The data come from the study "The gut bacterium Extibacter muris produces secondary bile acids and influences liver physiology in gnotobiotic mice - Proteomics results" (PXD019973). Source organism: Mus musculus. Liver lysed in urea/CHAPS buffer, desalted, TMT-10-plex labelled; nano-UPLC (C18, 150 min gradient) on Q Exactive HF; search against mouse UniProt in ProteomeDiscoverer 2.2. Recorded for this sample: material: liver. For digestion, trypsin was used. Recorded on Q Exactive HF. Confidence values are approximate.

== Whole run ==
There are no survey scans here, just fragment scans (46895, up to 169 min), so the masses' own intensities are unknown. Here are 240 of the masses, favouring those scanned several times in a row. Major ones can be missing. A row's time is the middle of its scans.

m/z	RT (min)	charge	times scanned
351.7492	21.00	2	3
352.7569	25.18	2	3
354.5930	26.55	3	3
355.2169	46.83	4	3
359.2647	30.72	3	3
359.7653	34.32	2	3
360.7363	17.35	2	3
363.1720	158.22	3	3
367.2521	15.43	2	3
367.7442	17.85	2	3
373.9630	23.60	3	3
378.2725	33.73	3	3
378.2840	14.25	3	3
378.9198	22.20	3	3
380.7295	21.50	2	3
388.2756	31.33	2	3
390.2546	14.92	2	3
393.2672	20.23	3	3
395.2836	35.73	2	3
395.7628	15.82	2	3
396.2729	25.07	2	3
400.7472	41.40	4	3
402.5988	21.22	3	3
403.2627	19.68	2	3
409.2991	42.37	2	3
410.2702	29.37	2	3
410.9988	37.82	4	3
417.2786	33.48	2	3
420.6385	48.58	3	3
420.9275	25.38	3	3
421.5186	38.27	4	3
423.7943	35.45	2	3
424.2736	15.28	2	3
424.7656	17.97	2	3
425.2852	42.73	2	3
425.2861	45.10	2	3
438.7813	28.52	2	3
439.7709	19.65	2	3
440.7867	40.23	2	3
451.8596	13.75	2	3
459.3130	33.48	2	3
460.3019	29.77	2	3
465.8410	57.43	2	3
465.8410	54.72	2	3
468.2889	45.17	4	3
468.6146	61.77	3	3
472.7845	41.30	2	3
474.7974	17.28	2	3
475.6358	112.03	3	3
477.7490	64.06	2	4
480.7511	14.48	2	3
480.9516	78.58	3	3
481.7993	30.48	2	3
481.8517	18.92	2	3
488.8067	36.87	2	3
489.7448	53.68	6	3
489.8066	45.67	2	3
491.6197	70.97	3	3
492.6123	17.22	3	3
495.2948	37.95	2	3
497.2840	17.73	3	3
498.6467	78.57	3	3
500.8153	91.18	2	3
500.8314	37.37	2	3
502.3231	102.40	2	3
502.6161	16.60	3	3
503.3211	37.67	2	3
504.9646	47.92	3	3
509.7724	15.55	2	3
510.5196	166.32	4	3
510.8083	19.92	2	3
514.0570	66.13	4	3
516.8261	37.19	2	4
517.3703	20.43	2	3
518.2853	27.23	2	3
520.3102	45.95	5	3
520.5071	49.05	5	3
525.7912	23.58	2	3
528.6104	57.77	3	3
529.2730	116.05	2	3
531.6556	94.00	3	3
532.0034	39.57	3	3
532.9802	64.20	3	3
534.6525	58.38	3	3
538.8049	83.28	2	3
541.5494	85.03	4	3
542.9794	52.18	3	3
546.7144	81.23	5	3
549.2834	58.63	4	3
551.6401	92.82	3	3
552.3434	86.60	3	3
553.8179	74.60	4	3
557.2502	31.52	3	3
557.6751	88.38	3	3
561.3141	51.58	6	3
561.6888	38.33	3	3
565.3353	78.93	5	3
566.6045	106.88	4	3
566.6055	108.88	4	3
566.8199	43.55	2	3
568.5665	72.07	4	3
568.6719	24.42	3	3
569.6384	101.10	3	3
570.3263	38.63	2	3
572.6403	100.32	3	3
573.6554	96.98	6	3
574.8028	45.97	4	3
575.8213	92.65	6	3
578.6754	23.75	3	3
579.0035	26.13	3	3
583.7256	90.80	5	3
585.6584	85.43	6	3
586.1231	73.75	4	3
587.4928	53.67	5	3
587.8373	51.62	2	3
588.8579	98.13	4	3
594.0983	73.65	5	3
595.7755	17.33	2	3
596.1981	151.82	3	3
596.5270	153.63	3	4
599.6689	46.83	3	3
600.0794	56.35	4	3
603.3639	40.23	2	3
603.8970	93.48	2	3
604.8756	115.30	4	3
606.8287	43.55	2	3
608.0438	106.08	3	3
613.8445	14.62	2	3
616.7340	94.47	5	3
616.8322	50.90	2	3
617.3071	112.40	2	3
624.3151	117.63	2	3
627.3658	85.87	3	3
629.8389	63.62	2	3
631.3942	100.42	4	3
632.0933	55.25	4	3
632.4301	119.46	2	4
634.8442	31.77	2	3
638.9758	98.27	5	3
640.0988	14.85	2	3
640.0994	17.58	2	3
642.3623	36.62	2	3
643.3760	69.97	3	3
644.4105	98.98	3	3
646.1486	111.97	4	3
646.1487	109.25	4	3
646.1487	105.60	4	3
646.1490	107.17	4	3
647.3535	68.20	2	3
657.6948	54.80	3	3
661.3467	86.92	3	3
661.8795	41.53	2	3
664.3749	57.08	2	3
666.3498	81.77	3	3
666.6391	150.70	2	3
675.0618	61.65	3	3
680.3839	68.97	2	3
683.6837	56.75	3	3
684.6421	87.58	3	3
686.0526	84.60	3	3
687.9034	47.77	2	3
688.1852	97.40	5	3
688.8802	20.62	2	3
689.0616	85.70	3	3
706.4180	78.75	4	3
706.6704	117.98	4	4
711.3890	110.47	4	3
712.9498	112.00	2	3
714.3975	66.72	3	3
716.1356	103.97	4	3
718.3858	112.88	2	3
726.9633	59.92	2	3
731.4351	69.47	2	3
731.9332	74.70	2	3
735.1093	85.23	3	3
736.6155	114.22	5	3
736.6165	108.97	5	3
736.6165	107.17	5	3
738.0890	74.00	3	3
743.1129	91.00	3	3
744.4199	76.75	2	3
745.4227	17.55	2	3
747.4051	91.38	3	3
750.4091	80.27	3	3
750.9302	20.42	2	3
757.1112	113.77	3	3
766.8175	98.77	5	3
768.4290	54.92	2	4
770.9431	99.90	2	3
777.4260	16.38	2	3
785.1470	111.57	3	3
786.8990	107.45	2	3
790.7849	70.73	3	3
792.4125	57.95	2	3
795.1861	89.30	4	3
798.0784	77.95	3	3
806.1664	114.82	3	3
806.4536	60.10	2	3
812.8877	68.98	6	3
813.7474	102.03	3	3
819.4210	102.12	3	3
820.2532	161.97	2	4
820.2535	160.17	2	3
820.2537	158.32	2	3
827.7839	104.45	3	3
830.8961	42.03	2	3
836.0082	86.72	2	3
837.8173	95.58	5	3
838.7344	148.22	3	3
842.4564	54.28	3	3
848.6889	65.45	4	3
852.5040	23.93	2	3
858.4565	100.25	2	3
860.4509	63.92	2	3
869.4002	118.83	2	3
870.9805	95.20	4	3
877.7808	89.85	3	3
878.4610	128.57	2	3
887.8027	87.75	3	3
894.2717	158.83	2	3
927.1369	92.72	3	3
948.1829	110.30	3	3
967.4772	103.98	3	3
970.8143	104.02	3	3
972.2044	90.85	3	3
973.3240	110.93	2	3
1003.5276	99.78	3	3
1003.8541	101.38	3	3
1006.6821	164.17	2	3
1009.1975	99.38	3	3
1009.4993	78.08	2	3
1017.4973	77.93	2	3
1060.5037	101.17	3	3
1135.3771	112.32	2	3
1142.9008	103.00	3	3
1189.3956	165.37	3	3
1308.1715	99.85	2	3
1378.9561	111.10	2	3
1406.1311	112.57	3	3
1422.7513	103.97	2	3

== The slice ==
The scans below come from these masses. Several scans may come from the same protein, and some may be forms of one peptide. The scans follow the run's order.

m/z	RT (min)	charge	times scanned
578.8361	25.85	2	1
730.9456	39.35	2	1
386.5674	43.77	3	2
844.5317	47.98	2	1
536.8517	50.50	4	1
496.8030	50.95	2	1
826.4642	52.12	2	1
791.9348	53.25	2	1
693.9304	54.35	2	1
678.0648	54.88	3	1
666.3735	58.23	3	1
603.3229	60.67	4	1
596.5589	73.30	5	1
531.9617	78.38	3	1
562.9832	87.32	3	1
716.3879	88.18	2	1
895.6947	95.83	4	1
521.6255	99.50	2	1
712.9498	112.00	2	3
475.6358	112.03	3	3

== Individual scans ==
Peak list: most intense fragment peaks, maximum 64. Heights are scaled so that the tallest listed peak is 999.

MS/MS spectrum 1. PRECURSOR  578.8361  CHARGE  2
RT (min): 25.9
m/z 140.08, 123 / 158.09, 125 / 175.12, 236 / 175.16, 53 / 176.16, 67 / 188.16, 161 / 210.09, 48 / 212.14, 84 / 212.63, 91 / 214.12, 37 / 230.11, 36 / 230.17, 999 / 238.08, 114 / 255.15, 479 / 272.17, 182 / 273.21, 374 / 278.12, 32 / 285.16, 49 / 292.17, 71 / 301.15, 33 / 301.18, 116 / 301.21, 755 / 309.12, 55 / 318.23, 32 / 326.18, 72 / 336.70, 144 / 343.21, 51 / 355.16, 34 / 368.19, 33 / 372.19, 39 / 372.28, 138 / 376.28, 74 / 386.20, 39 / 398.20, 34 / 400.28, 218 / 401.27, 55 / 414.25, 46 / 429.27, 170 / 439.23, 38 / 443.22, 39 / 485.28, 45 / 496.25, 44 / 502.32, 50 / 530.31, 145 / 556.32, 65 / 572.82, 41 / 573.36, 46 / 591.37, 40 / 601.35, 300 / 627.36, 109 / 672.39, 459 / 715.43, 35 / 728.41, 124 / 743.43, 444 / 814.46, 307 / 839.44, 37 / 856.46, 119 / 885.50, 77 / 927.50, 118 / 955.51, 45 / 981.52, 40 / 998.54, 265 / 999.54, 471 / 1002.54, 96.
Sequence: (tmt)-AQTAAAAAPR
Confidence: confident
Other candidates: none
From: Succinate dehydrogenase [ubiquinone] iron-sulfur subunit, mitochondrial (Sdhb, Q9CQA3)
Ions assigned:
cleaved tag: 230.17
b1+: 301.21
y2-NH3+: 255.15
b5+: 672.39
b6+: 743.43
a1+: 273.21
b7+: 814.46
b4+: 601.35
y1+: 175.12
y2+: 272.17
b2+: 429.27
b3+: 530.31
y1-NH3+: 158.09
y8+: 728.41
y9+: 856.46
y7+: 627.36
b8+: 885.50
y3-NH3+: 326.18
y6+: 556.32
a2+: 401.27
y3+: 343.21
a3+: 502.32
internal-AAAA: 285.16
a4+: 573.36
y4+: 414.25
y5+: 485.28
internal-QTAA: 372.19
internal-AAA: 214.12
y9-NH3+: 839.44
internal-QT: 230.11
a6+: 715.43
internal-QTA: 301.15

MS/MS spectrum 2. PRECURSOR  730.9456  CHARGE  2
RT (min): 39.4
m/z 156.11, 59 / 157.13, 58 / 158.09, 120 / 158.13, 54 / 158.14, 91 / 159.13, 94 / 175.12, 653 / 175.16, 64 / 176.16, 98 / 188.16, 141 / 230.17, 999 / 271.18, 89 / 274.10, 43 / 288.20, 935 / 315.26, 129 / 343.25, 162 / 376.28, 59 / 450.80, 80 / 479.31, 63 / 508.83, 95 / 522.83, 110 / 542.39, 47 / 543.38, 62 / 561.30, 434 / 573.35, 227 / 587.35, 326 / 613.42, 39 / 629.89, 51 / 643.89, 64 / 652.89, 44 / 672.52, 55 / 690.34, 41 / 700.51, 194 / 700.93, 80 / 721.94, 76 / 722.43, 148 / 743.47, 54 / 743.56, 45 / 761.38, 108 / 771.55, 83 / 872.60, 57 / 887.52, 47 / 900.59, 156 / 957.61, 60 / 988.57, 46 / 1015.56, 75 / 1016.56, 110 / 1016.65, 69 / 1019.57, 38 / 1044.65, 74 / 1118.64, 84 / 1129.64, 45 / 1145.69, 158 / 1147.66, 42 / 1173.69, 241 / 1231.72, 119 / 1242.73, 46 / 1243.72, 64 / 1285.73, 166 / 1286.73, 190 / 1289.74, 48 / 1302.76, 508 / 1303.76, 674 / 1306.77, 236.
Sequence: (tmt)-LK(tmt)AEGSEIR
Confidence: confident
Other candidates: none
From: Protein disulfide-isomerase (P4hb, P09103)
Ions assigned:
cleaved tag: 230.17
y2+: 288.20
y1+: 175.12
y5+: 561.30
b7++: 587.35
b7+: 1173.69
b2+: 700.51
b1+: 343.25
a7+: 1145.69
b4+: 900.59
precursor-NH3++: 722.43
a1+: 315.26
y1-NH3+: 158.09
b6++: 522.83
y7+: 761.38
y2-NH3+: 271.18
y8+: 1118.64
b3+: 771.55
b4++: 450.80
precursor-H2O++: 721.94
b6+: 1044.65
a6+: 1016.65
b8++: 643.89
b5++: 479.31
b5+: 957.61
a4+: 872.60
a2+: 672.52
a3+: 743.56
internal-EGS: 274.10
y6+: 690.34

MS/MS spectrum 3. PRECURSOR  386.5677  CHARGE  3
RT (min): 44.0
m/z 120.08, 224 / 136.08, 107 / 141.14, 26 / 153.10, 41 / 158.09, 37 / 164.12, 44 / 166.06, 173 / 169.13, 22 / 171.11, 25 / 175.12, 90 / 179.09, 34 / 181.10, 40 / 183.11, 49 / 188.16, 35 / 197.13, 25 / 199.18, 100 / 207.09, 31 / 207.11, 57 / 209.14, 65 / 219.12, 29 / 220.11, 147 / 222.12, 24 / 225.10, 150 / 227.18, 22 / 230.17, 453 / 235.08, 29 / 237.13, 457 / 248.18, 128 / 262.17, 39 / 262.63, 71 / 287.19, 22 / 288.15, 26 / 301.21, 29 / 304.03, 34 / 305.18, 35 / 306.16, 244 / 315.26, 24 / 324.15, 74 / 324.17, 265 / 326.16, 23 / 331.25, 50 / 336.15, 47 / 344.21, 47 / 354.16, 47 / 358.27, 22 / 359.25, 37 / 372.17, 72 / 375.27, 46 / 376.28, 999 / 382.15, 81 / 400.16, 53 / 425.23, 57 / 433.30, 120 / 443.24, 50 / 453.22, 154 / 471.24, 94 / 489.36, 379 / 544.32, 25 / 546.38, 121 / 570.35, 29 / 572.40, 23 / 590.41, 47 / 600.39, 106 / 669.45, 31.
Sequence: VHSFPTLK(tmt)
Confidence: confident
Other candidates: none
From: Protein disulfide-isomerase (P4hb, P09103)
Ions assigned:
y1+: 376.28
b2+: 237.13
cleaved tag: 230.17
y2+: 489.36
b3+: 324.17
b3-H2O+: 306.16
imm F: 120.08
b4-H2O+: 453.22
internal-HS: 225.10
b4+: 471.24
internal-HSF: 372.17
a2+: 209.14
a4+: 443.24
y3+: 590.41
internal-HSF-H2O: 354.16
y1-NH3+: 359.25
internal-HS-H2O: 207.09
y4-H2O+: 669.45
b2-H2O+: 219.12
y3-H2O+: 572.40
y3-NH3++: 287.19
y1-H2O+: 358.27

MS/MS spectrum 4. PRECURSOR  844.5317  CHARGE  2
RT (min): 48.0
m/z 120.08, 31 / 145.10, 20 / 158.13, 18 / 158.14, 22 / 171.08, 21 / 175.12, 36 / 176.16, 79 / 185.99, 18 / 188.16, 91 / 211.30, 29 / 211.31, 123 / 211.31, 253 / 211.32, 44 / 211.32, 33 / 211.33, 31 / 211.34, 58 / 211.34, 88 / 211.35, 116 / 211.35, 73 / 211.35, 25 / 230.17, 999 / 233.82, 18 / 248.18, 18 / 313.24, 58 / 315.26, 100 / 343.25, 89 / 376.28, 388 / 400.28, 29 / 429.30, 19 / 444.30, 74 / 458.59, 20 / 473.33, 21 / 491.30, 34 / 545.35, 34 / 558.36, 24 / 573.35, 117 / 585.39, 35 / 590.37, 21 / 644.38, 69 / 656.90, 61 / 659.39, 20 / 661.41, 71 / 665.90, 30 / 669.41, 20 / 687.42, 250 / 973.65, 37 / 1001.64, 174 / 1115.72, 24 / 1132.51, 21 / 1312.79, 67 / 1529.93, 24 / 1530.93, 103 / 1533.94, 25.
Sequence: (tmt)-LTEAK(tmt)PVDK(tmt)
Confidence: confident
Other candidates: none
From: Large ribosomal subunit protein bL12m (Mrpl12, Q9DB15)
Ions assigned:
cleaved tag: 230.17
y1+: 376.28
y4+: 687.42
b5+: 1001.64
b3+: 573.35
a1+: 315.26
b1+: 343.25
b2+: 444.30
b4+: 644.38
b8+: 1312.79
b8++: 656.90
a5+: 973.65
y2+: 491.30
a3+: 545.35
y6++: 558.36
y6+: 1115.72
y3+: 590.37
internal-TEAK(tmt): 659.39
y4-H2O+: 669.41

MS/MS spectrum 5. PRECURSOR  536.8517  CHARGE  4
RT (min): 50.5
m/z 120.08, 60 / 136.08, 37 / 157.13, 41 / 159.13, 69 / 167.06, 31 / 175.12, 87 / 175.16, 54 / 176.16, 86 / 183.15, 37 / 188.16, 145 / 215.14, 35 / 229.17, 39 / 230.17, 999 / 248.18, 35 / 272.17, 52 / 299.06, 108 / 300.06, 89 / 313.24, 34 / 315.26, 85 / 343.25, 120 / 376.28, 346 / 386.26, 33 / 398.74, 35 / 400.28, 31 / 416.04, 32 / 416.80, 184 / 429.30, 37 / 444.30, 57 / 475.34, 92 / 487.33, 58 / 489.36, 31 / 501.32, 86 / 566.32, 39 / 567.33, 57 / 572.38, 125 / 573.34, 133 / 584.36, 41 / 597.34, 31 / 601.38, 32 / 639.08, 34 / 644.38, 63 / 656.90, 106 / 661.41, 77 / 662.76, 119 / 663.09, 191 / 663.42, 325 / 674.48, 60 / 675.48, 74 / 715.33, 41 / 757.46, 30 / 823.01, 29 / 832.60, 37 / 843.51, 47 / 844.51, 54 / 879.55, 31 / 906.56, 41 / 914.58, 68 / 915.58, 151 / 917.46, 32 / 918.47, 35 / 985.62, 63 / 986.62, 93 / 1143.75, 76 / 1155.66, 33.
Relative to scan 4, this peptide measures about 456.33 Da heavier. Recurring here: scan 4's b1+, b2+, b3+, b4+, b8++ and y1+. Moved by the same mass: that scan's y4+ to 1143.75 (y6+ here).
Sequence: (tmt)-LTEAK(tmt)PVDK(tmt)VK(tmt)
Confidence: confident
Other candidates: none
From: Large ribosomal subunit protein bL12m (Mrpl12, Q9DB15)
Ions assigned:
cleaved tag: 230.17
y1+: 376.28
y3++: 416.80
b3+: 573.34
y6++: 572.38
b1+: 343.25
b8++: 656.90
y2+: 475.34
b5++: 501.32
a1+: 315.26
y6+: 1143.75
b4+: 644.38
b2+: 444.30
y3+: 832.60
y10+++: 601.38

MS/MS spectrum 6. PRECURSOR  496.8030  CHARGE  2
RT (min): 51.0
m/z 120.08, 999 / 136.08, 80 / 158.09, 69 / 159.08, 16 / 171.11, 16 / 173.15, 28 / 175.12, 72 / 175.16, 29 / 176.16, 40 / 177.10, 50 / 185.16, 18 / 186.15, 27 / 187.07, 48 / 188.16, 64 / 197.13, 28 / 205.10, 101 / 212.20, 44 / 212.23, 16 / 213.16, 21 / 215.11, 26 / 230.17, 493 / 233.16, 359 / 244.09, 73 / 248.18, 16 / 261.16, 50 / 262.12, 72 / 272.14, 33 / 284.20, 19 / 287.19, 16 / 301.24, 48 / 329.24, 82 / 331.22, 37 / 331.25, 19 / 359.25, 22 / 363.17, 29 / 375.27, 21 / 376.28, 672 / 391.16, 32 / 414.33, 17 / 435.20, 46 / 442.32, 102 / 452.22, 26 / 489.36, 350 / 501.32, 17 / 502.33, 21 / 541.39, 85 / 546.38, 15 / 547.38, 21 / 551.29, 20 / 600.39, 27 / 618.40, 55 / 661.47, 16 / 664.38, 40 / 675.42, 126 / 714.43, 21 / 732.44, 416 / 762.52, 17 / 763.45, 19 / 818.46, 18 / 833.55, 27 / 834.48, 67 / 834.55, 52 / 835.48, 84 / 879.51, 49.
Sequence: IFGGEIK(tmt)
Confidence: confident
Other candidates: none
From: Protein disulfide-isomerase (P4hb, P09103)
Ions assigned:
imm F: 120.08
y1+: 376.28
cleaved tag: 230.17
y5+: 732.44
a2+: 233.16
y2+: 489.36
y4+: 675.42
internal-FG: 205.10
internal-GGE: 244.09
internal-FGG: 262.12
y3+: 618.40
b2+: 261.16
internal-FG-CO: 177.10
y6+: 879.51
internal-GE: 187.07
internal-FGGE: 391.16
y3-H2O+: 600.39
y1-NH3+: 359.25
y5-H2O+: 714.43
internal-GE-CO: 159.08

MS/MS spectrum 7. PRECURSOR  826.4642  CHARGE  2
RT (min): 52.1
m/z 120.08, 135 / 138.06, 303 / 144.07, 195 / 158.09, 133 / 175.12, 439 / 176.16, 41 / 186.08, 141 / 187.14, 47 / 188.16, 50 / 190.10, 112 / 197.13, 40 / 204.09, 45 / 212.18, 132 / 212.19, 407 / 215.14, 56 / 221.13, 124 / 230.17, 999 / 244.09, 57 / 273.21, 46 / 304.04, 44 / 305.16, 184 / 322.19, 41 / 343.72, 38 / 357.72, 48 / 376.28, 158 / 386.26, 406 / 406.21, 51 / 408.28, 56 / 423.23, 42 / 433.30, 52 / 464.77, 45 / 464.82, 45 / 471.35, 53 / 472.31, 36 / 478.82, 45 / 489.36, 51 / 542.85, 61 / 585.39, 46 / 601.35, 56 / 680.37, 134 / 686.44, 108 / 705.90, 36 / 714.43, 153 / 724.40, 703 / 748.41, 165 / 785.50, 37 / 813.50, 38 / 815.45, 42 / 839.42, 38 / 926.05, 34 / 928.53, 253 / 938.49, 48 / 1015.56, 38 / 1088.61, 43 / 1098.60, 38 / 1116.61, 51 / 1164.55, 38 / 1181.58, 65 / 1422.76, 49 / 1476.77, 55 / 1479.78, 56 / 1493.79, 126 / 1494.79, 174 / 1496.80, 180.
Sequence: IK(tmt)NEVDSTLTFR
Confidence: confident
Other candidates: none
From: Succinate dehydrogenase [ubiquinone] iron-sulfur subunit, mitochondrial (Sdhb, Q9CQA3)
Ions assigned:
cleaved tag: 230.17
y6+: 724.40
y1+: 175.12
b6+: 928.53
y2-NH3+: 305.16
b4+: 714.43
imm F: 120.08
y1-NH3+: 158.09
a4+: 686.44
y10+: 1181.58
internal-K(tmt)NE: 601.35
b2+: 471.35
b8+: 1116.61
y3-NH3+: 406.21
y8+: 938.49
b3+: 585.39
b6++: 464.77
a8+: 1088.61
y3+: 423.23
y2+: 322.19
y10-NH3+: 1164.55
y7+: 839.42
b8-H2O+: 1098.60
b5+: 813.50
b7+: 1015.56
a5+: 785.50

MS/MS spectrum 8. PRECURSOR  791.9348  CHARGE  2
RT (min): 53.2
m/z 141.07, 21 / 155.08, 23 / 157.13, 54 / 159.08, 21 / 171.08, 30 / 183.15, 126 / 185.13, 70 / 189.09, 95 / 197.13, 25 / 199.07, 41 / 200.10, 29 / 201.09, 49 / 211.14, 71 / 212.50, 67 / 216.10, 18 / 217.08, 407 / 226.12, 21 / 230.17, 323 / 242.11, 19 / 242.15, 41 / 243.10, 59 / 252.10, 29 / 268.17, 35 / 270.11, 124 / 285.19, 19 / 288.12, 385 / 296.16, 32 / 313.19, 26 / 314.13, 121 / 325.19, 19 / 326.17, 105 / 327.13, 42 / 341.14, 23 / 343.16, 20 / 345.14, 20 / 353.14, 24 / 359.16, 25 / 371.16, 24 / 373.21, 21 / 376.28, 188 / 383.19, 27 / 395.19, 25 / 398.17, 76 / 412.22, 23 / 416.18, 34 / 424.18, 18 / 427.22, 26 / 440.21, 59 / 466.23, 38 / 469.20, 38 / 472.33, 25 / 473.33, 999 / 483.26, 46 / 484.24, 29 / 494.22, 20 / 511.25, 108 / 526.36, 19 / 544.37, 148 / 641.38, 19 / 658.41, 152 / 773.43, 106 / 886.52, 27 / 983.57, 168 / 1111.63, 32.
Sequence: SEALAGAPLDNAPK(tmt)
Confidence: confident
Other candidates: none
From: Large ribosomal subunit protein bL12m (Mrpl12, Q9DB15)
Ions assigned:
y2+: 473.33
b2+: 217.08
b3+: 288.12
cleaved tag: 230.17
y1+: 376.28
y7+: 983.57
y4+: 658.41
y3+: 544.37
internal-PL-CO: 183.15
b3-H2O+: 270.11
b6-H2O+: 511.25
y5+: 773.43
internal-PLD: 326.17
a2+: 189.09
internal-DNAP: 398.17
internal-PL: 211.14
internal-AL: 185.13
internal-PLDN: 440.21
internal-AL-CO: 157.13
internal-EA: 201.09
internal-LAG: 242.15
b2-H2O+: 199.07
y9+: 1111.63
internal-AGA: 200.10
y6+: 886.52
b4-H2O+: 383.19
internal-ALAG: 313.19
internal-GAP: 226.12
internal-LDN: 343.16
y3-H2O+: 526.36
y4-NH3+: 641.38

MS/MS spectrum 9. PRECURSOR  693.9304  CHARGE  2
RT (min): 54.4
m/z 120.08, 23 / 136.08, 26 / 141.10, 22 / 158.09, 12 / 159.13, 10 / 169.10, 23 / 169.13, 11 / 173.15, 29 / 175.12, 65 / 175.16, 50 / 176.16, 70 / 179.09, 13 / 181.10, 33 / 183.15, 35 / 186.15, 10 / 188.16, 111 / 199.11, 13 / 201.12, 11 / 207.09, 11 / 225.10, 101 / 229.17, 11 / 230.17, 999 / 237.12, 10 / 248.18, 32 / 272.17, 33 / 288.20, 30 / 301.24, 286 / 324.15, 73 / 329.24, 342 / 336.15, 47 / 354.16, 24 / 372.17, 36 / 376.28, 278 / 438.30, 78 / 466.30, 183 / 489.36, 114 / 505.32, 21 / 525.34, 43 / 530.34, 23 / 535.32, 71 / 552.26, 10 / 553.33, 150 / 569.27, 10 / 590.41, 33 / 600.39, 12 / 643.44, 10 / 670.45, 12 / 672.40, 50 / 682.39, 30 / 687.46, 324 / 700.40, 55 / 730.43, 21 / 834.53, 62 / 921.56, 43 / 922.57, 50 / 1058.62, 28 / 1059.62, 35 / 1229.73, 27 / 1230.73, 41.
Against scan 3, the neutral mass is about 229.16 Da heavier. The peaks in common include scan 3's y1+, y2+ and y3+. Moved by the same mass: that scan's b2+ to 466.30, b3+ to 553.33, b4+ to 700.40.
Sequence: (tmt)-VHSFPTLK(tmt)
Confidence: confident
Other candidates: none
From: Protein disulfide-isomerase (P4hb, P09103)
Ions assigned:
cleaved tag: 230.17
b1+: 329.24
y4+: 687.46
a1+: 301.24
y1+: 376.28
b2+: 466.30
b3+: 553.33
y2+: 489.36
internal-HS: 225.10
a2+: 438.30
b3-H2O+: 535.32
y5+: 834.53
b4+: 700.40
y6+ iso1: 922.57
a4+: 672.40
y6+: 921.56
a3+: 525.34
internal-HSF: 372.17
y7+ iso1: 1059.62
internal-PT-H2O: 181.10
y3+: 590.41
b4-H2O+: 682.39
y7+: 1058.62
internal-HSF-H2O: 354.16
imm F: 120.08
internal-PT: 199.11
internal-HS-H2O: 207.09

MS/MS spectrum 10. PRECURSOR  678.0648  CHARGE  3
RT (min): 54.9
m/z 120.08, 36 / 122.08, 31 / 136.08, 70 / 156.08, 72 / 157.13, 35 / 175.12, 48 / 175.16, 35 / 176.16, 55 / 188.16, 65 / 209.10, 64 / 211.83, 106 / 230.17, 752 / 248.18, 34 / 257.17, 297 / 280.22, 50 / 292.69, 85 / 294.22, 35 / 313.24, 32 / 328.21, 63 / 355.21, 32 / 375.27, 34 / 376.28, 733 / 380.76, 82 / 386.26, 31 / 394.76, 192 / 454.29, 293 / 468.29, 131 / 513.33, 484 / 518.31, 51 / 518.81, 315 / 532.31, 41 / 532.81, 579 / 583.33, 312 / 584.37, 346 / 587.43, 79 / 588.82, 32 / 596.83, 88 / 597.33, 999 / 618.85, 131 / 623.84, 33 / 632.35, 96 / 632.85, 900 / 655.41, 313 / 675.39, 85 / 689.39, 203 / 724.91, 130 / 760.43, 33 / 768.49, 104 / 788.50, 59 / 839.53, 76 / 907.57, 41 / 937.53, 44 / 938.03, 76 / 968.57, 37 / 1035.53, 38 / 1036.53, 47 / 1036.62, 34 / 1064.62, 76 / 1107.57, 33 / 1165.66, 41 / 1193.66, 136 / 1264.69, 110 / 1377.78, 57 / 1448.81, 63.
Sequence: (tmt)-K(tmt)SNFEEALAAHK(tmt)
Confidence: confident
Other candidates: none
From: Protein disulfide-isomerase (P4hb, P09103)
Ions assigned:
b6++: 597.33
b7++: 632.85
cleaved tag: 230.17
y1+: 376.28
b5++: 532.81
y2+: 513.33
y3+: 584.37
y4+: 655.41
y2++: 257.17
b8++: 689.39
b3++: 394.76
b6+: 1193.66
b4++: 468.29
b9++: 724.91
b7+: 1264.69
y5+: 768.49
y3++: 292.69
b1+: 587.43
y6+: 839.53
b5+: 1064.62
internal-AH: 209.10
y4++: 328.21
b9+: 1448.81
b3+: 788.50
b8+: 1377.78
a6+: 1165.66
y7+: 968.57
imm F: 120.08
b1++: 294.22
a5+: 1036.62
b10++: 760.43
b7-H2O++: 623.84
b6-NH3++: 588.82

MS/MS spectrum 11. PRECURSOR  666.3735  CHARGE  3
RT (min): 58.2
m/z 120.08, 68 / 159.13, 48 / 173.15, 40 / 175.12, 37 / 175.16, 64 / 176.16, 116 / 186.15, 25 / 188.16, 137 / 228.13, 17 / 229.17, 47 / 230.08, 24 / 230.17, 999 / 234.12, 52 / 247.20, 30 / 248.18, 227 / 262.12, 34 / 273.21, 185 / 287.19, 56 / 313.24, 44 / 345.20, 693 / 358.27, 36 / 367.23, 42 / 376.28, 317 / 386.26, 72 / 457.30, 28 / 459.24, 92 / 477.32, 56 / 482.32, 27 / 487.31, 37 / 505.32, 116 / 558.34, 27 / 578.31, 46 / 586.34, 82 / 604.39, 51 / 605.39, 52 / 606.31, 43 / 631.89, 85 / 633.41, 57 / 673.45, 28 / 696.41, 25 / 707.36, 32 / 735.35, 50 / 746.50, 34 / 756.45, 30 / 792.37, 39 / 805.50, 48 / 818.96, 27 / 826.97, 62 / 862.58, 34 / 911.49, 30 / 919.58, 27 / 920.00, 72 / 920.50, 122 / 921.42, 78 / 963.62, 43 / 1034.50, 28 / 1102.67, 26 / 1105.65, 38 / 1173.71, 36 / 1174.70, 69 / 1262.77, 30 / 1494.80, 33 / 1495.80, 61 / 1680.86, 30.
Sequence: (tmt)-N(deam)NFEGEITK(tmt)EK(tmt)
Confidence: confident
Other candidates: none
From: Protein disulfide-isomerase (P4hb, P09103)
Ions assigned:
cleaved tag: 230.17
b1+: 345.20
y1+: 376.28
y2+: 505.32
b2+: 459.24
y7++: 631.89
b6+: 921.42
imm F: 120.08
y10++: 826.97
b4+: 735.35
a3+: 578.31
b3+: 606.31
y4+: 963.62
b5+: 792.37
y2-H2O+: 487.31
y1-H2O+: 358.27
y3+: 862.58
a4+: 707.36
y7+: 1262.77
b7+: 1034.50
y4++: 482.32
y8++: 696.41

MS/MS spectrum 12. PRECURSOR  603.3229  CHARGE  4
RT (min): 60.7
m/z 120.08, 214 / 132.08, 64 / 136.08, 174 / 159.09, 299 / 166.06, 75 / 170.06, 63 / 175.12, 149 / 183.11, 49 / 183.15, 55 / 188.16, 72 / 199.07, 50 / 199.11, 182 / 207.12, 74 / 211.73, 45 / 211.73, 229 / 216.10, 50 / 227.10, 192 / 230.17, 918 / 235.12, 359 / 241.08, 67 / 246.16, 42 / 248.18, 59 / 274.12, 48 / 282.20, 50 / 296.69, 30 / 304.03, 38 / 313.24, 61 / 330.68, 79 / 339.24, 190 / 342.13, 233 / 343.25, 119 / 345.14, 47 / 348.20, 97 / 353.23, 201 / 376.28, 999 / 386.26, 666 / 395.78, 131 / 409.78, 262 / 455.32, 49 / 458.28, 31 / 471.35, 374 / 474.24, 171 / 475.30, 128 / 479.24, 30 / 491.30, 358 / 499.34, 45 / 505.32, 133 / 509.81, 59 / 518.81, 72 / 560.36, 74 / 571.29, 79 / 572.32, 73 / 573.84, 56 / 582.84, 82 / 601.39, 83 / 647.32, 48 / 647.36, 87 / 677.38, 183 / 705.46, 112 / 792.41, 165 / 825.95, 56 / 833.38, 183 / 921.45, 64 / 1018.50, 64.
Sequence: IK(tmt)PHLMSQEVPEDWDK(tmt)
Confidence: fairly confident
Other candidates: none
From: Protein disulfide-isomerase (P4hb, P09103)
Ions assigned:
y1+: 376.28
cleaved tag: 230.17
b2+: 471.35
y2+: 491.30
imm W: 159.09
b5++: 409.78
internal-PED: 342.13
b4++: 353.23
y3+: 677.38
y4+: 792.41
b6++: 475.30
b4+: 705.46
internal-PHL: 348.20
b9++: 647.36
b8++: 582.84
y3-NH3++: 330.68
b7++: 518.81
y6+: 1018.50
y5+: 921.45
b7-H2O++: 509.81
b8-H2O++: 573.84
y14+++: 647.32
internal-SQE: 345.14
y2++: 246.16
internal-PHLM: 479.24

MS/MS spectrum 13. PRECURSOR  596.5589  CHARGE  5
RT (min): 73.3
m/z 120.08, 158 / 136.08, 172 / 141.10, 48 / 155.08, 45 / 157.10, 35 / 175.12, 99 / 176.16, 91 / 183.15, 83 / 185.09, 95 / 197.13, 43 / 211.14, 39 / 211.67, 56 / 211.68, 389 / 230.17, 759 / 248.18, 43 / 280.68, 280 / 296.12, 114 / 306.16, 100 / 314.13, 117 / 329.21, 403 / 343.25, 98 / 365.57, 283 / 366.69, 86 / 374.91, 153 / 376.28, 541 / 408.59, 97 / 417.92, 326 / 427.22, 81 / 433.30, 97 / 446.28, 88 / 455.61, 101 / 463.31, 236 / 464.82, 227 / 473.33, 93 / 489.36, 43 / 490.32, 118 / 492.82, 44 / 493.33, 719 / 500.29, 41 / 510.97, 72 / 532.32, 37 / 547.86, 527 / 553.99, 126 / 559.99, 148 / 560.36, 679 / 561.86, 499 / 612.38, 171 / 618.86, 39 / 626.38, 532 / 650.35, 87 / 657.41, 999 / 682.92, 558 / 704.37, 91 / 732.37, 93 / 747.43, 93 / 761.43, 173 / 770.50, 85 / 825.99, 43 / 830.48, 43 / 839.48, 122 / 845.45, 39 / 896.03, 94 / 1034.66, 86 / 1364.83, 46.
Sequence: (tmt)-VK(tmt)LEGHELPSELPAHLLPPSK(tmt)
Confidence: confident
Other candidates: none
From: EH domain-containing protein 3 (Ehd3, Q9QXY6)
Ions assigned:
y4+: 657.41
cleaved tag: 230.17
b5++: 493.33
y3+: 560.36
b8++: 682.92
y1+: 376.28
b7++: 626.38
b6++: 561.86
y4++: 329.21
b7+++: 417.92
y3++: 280.68
y2+: 463.31
b4++: 464.82
b6+++: 374.91
b11+++: 559.99
b11++: 839.48
internal-PSE: 314.13
internal-PSE-H2O: 296.12
b8+++: 455.61
internal-PAH: 306.16
internal-PS: 185.09
b12++: 896.03
y2-NH3+: 446.28
y5+: 770.50
internal-LP-CO: 183.15
internal-ELPS: 427.22
b8+: 1364.83
b11-H2O++: 830.48
internal-LP: 211.14
internal-PAHLL: 532.32
internal-PS-CO: 157.10

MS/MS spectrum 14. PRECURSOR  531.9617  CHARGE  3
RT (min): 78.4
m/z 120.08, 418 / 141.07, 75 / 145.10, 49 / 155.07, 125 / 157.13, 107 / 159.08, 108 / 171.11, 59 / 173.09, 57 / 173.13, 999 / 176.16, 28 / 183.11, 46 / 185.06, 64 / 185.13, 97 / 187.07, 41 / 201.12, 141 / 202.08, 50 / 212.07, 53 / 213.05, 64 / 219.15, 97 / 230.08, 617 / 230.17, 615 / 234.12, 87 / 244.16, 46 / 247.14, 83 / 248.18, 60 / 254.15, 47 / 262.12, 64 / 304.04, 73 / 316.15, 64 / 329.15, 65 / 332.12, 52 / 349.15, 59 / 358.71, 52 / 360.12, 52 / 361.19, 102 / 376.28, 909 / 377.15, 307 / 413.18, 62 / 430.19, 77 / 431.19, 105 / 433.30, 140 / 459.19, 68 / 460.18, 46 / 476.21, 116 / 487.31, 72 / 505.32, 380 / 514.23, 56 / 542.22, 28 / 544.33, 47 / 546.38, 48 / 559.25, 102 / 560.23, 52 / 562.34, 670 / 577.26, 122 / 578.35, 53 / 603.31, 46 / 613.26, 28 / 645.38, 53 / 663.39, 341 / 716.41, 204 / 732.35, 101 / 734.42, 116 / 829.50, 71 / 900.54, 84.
Sequence: TVDNFVALATGEK(tmt)
Confidence: confident
Other candidates: none
From: Peptidyl-prolyl cis-trans isomerase B (Ppib, P24369)
Ions assigned:
a2+: 173.13
y1+: 376.28
y3+: 562.34
internal-DN: 230.08
cleaved tag: 230.17
imm F: 120.08
y2+: 505.32
y4+: 663.39
internal-DNF: 377.15
y5-H2O+: 716.41
b2+: 201.12
b5+: 577.26
y5+: 734.42
internal-VDNF: 476.21
internal-TG: 159.08
internal-AL-CO: 157.13
b5-H2O+: 559.25
internal-NFV: 361.19
internal-FV-CO: 219.15
internal-AL: 185.13
internal-NF-CO: 234.12
y7-H2O+: 900.54
internal-FV: 247.14
b4+: 430.19
internal-TG-H2O: 141.07
y2-H2O+: 487.31
y6-H2O+: 829.50
internal-VDN: 329.15
internal-NF: 262.12
b3+: 316.15
internal-VA: 171.11
internal-AT: 173.09
y4-H2O+: 645.38
y5-H2O++: 358.71
b5-NH3+: 560.23
internal-DN-CO: 202.08
internal-AT-CO: 145.10
y3-H2O+: 544.33
b2-H2O+: 183.11
y2-H2O++: 244.16
internal-GE: 187.07

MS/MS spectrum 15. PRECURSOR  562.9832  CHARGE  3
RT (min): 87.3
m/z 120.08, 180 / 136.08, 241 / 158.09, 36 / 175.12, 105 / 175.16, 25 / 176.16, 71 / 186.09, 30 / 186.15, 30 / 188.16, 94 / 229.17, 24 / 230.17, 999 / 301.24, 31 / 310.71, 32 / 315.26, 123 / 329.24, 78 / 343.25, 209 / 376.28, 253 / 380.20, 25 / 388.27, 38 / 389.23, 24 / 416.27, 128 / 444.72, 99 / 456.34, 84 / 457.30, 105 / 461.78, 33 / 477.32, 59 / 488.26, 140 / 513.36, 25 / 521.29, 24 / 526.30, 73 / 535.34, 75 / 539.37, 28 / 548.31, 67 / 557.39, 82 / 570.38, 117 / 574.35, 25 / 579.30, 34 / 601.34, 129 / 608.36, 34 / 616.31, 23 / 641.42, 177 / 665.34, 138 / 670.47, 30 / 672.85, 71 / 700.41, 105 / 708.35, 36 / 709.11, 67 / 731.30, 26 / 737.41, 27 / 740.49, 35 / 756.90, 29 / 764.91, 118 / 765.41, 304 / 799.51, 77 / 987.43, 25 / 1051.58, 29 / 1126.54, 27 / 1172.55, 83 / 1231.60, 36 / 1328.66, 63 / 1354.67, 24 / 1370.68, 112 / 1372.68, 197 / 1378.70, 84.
Sequence: (tmt)-LITLEEEMTK(tmt), carrying a sodium ion in place of a proton (+21.982 Da) at an undetermined site
Confidence: fairly confident
Other candidates: none
From: Protein disulfide-isomerase (P4hb, P09103)
Ions assigned:
cleaved tag: 230.17
y1+: 376.28
b1+: 343.25
a1+: 315.26
y5++: 444.72
b2+: 456.34
b3+: 557.39
b5+: 799.51
y9++: 672.85
y2+: 477.32
y8+: 1231.60
y3+: 608.36
b4+: 670.47
b3-H2O+: 539.37
y4+: 737.41
y8++: 616.31

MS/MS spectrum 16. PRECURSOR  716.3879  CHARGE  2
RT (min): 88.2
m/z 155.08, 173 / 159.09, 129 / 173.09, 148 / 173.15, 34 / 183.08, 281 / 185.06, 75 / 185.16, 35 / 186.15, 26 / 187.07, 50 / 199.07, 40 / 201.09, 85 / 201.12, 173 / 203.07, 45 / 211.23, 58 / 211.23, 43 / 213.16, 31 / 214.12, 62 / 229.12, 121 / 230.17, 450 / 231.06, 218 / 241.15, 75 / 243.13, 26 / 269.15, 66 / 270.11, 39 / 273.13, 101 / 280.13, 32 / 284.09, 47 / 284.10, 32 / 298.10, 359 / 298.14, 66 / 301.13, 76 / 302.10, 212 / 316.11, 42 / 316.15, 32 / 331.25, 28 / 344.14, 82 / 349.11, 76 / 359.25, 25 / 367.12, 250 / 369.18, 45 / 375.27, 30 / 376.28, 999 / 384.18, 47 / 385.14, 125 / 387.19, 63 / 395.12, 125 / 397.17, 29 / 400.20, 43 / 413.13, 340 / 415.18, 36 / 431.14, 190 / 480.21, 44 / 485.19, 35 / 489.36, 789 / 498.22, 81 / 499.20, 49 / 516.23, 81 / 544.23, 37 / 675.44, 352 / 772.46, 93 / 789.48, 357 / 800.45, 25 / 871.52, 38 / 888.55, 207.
Sequence: EADDIVNWLK(tmt)
Confidence: confident
Other candidates: none
From: Protein disulfide-isomerase (P4hb, P09103)
Ions assigned:
y1+: 376.28
y2+: 489.36
cleaved tag: 230.17
b3-H2O+: 298.10
y4+: 789.48
y3+: 675.44
b4-H2O+: 413.13
b2-H2O+: 183.08
internal-DD: 231.06
internal-ADD: 302.10
y5+: 888.55
b4+: 431.14
internal-DI-CO: 201.12
a2+: 173.09
imm W: 159.09
internal-DI: 229.12
internal-NW-CO: 273.13
y4-NH3+: 772.46
b2+: 201.09
internal-DDI: 344.14
a5+: 516.23
internal-NW: 301.13
internal-VN: 214.12
internal-AD: 187.07
internal-DD-CO: 203.07
internal-VNW: 400.20
b3+: 316.11
y5-NH3+: 871.52
b5+: 544.23
internal-ADDI: 415.18
internal-IV-CO: 185.16
internal-IV: 213.16
y1-NH3+: 359.25

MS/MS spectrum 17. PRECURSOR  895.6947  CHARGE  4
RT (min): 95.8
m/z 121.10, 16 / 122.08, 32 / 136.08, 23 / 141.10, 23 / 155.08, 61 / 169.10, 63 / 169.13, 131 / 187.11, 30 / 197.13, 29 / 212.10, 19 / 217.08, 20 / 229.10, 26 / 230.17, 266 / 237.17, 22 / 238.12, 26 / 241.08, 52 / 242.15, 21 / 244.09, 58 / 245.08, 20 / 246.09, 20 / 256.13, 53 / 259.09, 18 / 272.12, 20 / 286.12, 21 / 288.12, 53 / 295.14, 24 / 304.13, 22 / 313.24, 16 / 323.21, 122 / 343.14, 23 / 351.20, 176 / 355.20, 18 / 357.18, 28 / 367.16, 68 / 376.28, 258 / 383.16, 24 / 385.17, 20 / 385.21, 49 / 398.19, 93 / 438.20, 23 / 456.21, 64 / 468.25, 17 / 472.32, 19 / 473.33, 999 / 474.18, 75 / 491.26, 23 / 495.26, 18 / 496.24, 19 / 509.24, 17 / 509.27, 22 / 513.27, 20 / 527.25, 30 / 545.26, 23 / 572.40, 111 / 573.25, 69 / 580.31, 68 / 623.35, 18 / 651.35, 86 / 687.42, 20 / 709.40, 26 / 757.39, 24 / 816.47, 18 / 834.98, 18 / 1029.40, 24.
Sequence: IQDVGLMPMGGMVPGPVSAAAPASEAAEEEDVPK(tmt)
Confidence: fairly confident
Other candidates: none
From: Large ribosomal subunit protein bL12m (Mrpl12, Q9DB15)
Ions assigned:
y2+: 473.33
cleaved tag: 230.17
y1+: 376.28
internal-VPGP: 351.20
y3+: 572.40
internal-PMGGM: 474.18
internal-PMGGMV: 573.25
internal-PASEA: 456.21
internal-ASE: 288.12
internal-PAS: 256.13
internal-DVGL: 385.21
internal-PASEAA: 527.25
b3+: 357.18
internal-PAS-H2O: 238.12
b7+: 757.39
internal-PMGG: 343.14
y2++: 237.17
internal-PGPVSA: 509.27
internal-PMG: 286.12
b2+: 242.15
internal-DVG: 272.12
b5+: 513.27
internal-MGG: 246.09
internal-PASE: 385.17
y4+: 687.42
b5-NH3+: 496.24
y5+: 816.47
b5-H2O+: 495.26
internal-PVSA: 355.20

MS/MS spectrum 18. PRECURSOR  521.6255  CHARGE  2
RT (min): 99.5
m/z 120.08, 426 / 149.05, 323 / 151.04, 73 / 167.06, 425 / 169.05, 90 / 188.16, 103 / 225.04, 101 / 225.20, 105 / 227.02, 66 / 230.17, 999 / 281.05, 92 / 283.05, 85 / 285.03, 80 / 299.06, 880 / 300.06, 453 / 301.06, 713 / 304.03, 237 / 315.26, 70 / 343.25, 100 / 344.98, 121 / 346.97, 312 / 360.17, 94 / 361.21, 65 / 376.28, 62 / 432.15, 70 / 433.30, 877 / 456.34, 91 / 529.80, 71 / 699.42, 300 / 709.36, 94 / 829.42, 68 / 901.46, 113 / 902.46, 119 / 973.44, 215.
Sequence: unidentified

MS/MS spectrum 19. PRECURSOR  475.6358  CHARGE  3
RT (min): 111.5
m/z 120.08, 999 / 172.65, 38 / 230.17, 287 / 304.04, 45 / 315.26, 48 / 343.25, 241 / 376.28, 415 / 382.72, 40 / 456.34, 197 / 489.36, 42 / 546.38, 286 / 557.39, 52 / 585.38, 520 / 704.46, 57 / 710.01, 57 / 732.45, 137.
Sequence: (tmt)-ILEFFGLK(tmt)
Confidence: confident
Other candidates: none
From: Protein disulfide-isomerase (P4hb, P09103)
Ions assigned:
imm F: 120.08
b3+: 585.38
y1+: 376.28
cleaved tag: 230.17
y3+: 546.38
b1+: 343.25
b2+: 456.34
b4+: 732.45
a4+: 704.46
a3+: 557.39
a1+: 315.26
y2+: 489.36

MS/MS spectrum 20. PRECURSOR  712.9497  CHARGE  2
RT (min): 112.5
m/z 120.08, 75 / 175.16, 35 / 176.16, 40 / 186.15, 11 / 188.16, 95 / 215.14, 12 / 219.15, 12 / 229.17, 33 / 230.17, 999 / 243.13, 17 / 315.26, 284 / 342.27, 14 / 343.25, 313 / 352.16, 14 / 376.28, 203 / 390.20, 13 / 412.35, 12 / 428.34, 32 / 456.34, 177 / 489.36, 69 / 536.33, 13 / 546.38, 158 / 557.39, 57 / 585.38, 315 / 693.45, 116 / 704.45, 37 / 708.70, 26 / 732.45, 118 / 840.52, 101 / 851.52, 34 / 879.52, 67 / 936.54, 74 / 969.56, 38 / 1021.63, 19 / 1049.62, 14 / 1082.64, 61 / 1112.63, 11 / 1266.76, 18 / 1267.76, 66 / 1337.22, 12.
The same neutral mass as scan 19, at another charge. Recurring here: scan 19's b1+, b2+, b3+, b4+, y1+, y2+ and y3+.
Sequence: (tmt)-ILEFFGLK(tmt)
Confidence: confident
Other candidates: none
From: Protein disulfide-isomerase (P4hb, P09103)
Ions assigned:
cleaved tag: 230.17
b3+: 585.38
b1+: 343.25
a1+: 315.26
y1+: 376.28
b2+: 456.34
y3+: 546.38
b4+: 732.45
y4+: 693.45
y5+: 840.52
imm F: 120.08
b6+: 936.54
y2+: 489.36
b5+: 879.52
y7+: 1082.64
a3+: 557.39
y6+: 969.56
a4+: 704.45
a5+: 851.52
a2+: 428.34
a7+: 1021.63
internal-LE: 243.13
internal-FFG: 352.16
b7+: 1049.62
internal-LEF: 390.20
internal-LE-CO: 215.14

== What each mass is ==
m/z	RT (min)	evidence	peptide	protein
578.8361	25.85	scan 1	(tmt)-AQTAAAAAPR	Sdhb
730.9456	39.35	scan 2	(tmt)-LK(tmt)AEGSEIR	P4hb
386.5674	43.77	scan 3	VHSFPTLK(tmt)	P4hb
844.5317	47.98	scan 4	(tmt)-LTEAK(tmt)PVDK(tmt)	Mrpl12
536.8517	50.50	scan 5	(tmt)-LTEAK(tmt)PVDK(tmt)VK(tmt)	Mrpl12
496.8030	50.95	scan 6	IFGGEIK(tmt)	P4hb
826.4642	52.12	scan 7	IK(tmt)NEVDSTLTFR	Sdhb
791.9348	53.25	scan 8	SEALAGAPLDNAPK(tmt)	Mrpl12
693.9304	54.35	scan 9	(tmt)-VHSFPTLK(tmt)	P4hb
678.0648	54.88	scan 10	(tmt)-K(tmt)SNFEEALAAHK(tmt)	P4hb
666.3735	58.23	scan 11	(tmt)-N(deam)NFEGEITK(tmt)EK(tmt)	P4hb
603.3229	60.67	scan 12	IK(tmt)PHLMSQEVPEDWDK(tmt)	P4hb
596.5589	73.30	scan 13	(tmt)-VK(tmt)LEGHELPSELPAHLLPPSK(tmt)	Ehd3
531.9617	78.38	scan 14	TVDNFVALATGEK(tmt)	Ppib
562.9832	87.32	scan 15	(tmt)-LITLEEEMTK(tmt) and a sodium ion in place of a proton (+21.982 Da), position not fixed by the fragments	P4hb
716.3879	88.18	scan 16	EADDIVNWLK(tmt)	P4hb
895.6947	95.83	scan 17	IQDVGLMPMGGMVPGPVSAAAPASEAAEEEDVPK(tmt)	Mrpl12
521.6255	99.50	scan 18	unknown	-
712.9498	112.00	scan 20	(tmt)-ILEFFGLK(tmt)	P4hb
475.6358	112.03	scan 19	(tmt)-ILEFFGLK(tmt)	P4hb

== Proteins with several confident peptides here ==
- Scans 1 and 7: 2 peptides of Succinate dehydrogenase [ubiquinone] iron-sulfur subunit, mitochondrial (Sdhb, Q9CQA3). These scans cover residues 31-40 and 81-92 of its 282 residues.
- Scans 2, 3, 6, 9, 10, 11, 12, 15, 16, 19 and 20: 9 peptides of Protein disulfide-isomerase (P4hb, P09103). These scans cover residues 33-44, 72-80, 123-132, 216-226, 250-256, 303-310, 319-328, 353-368 and 439-446 of its 509 residues.
- Scans 4, 5, 8 and 17: 4 peptides of Large ribosomal subunit protein bL12m (Mrpl12, Q9DB15). These scans cover residues 46-59, 93-126 and 137-147 of its 201 residues.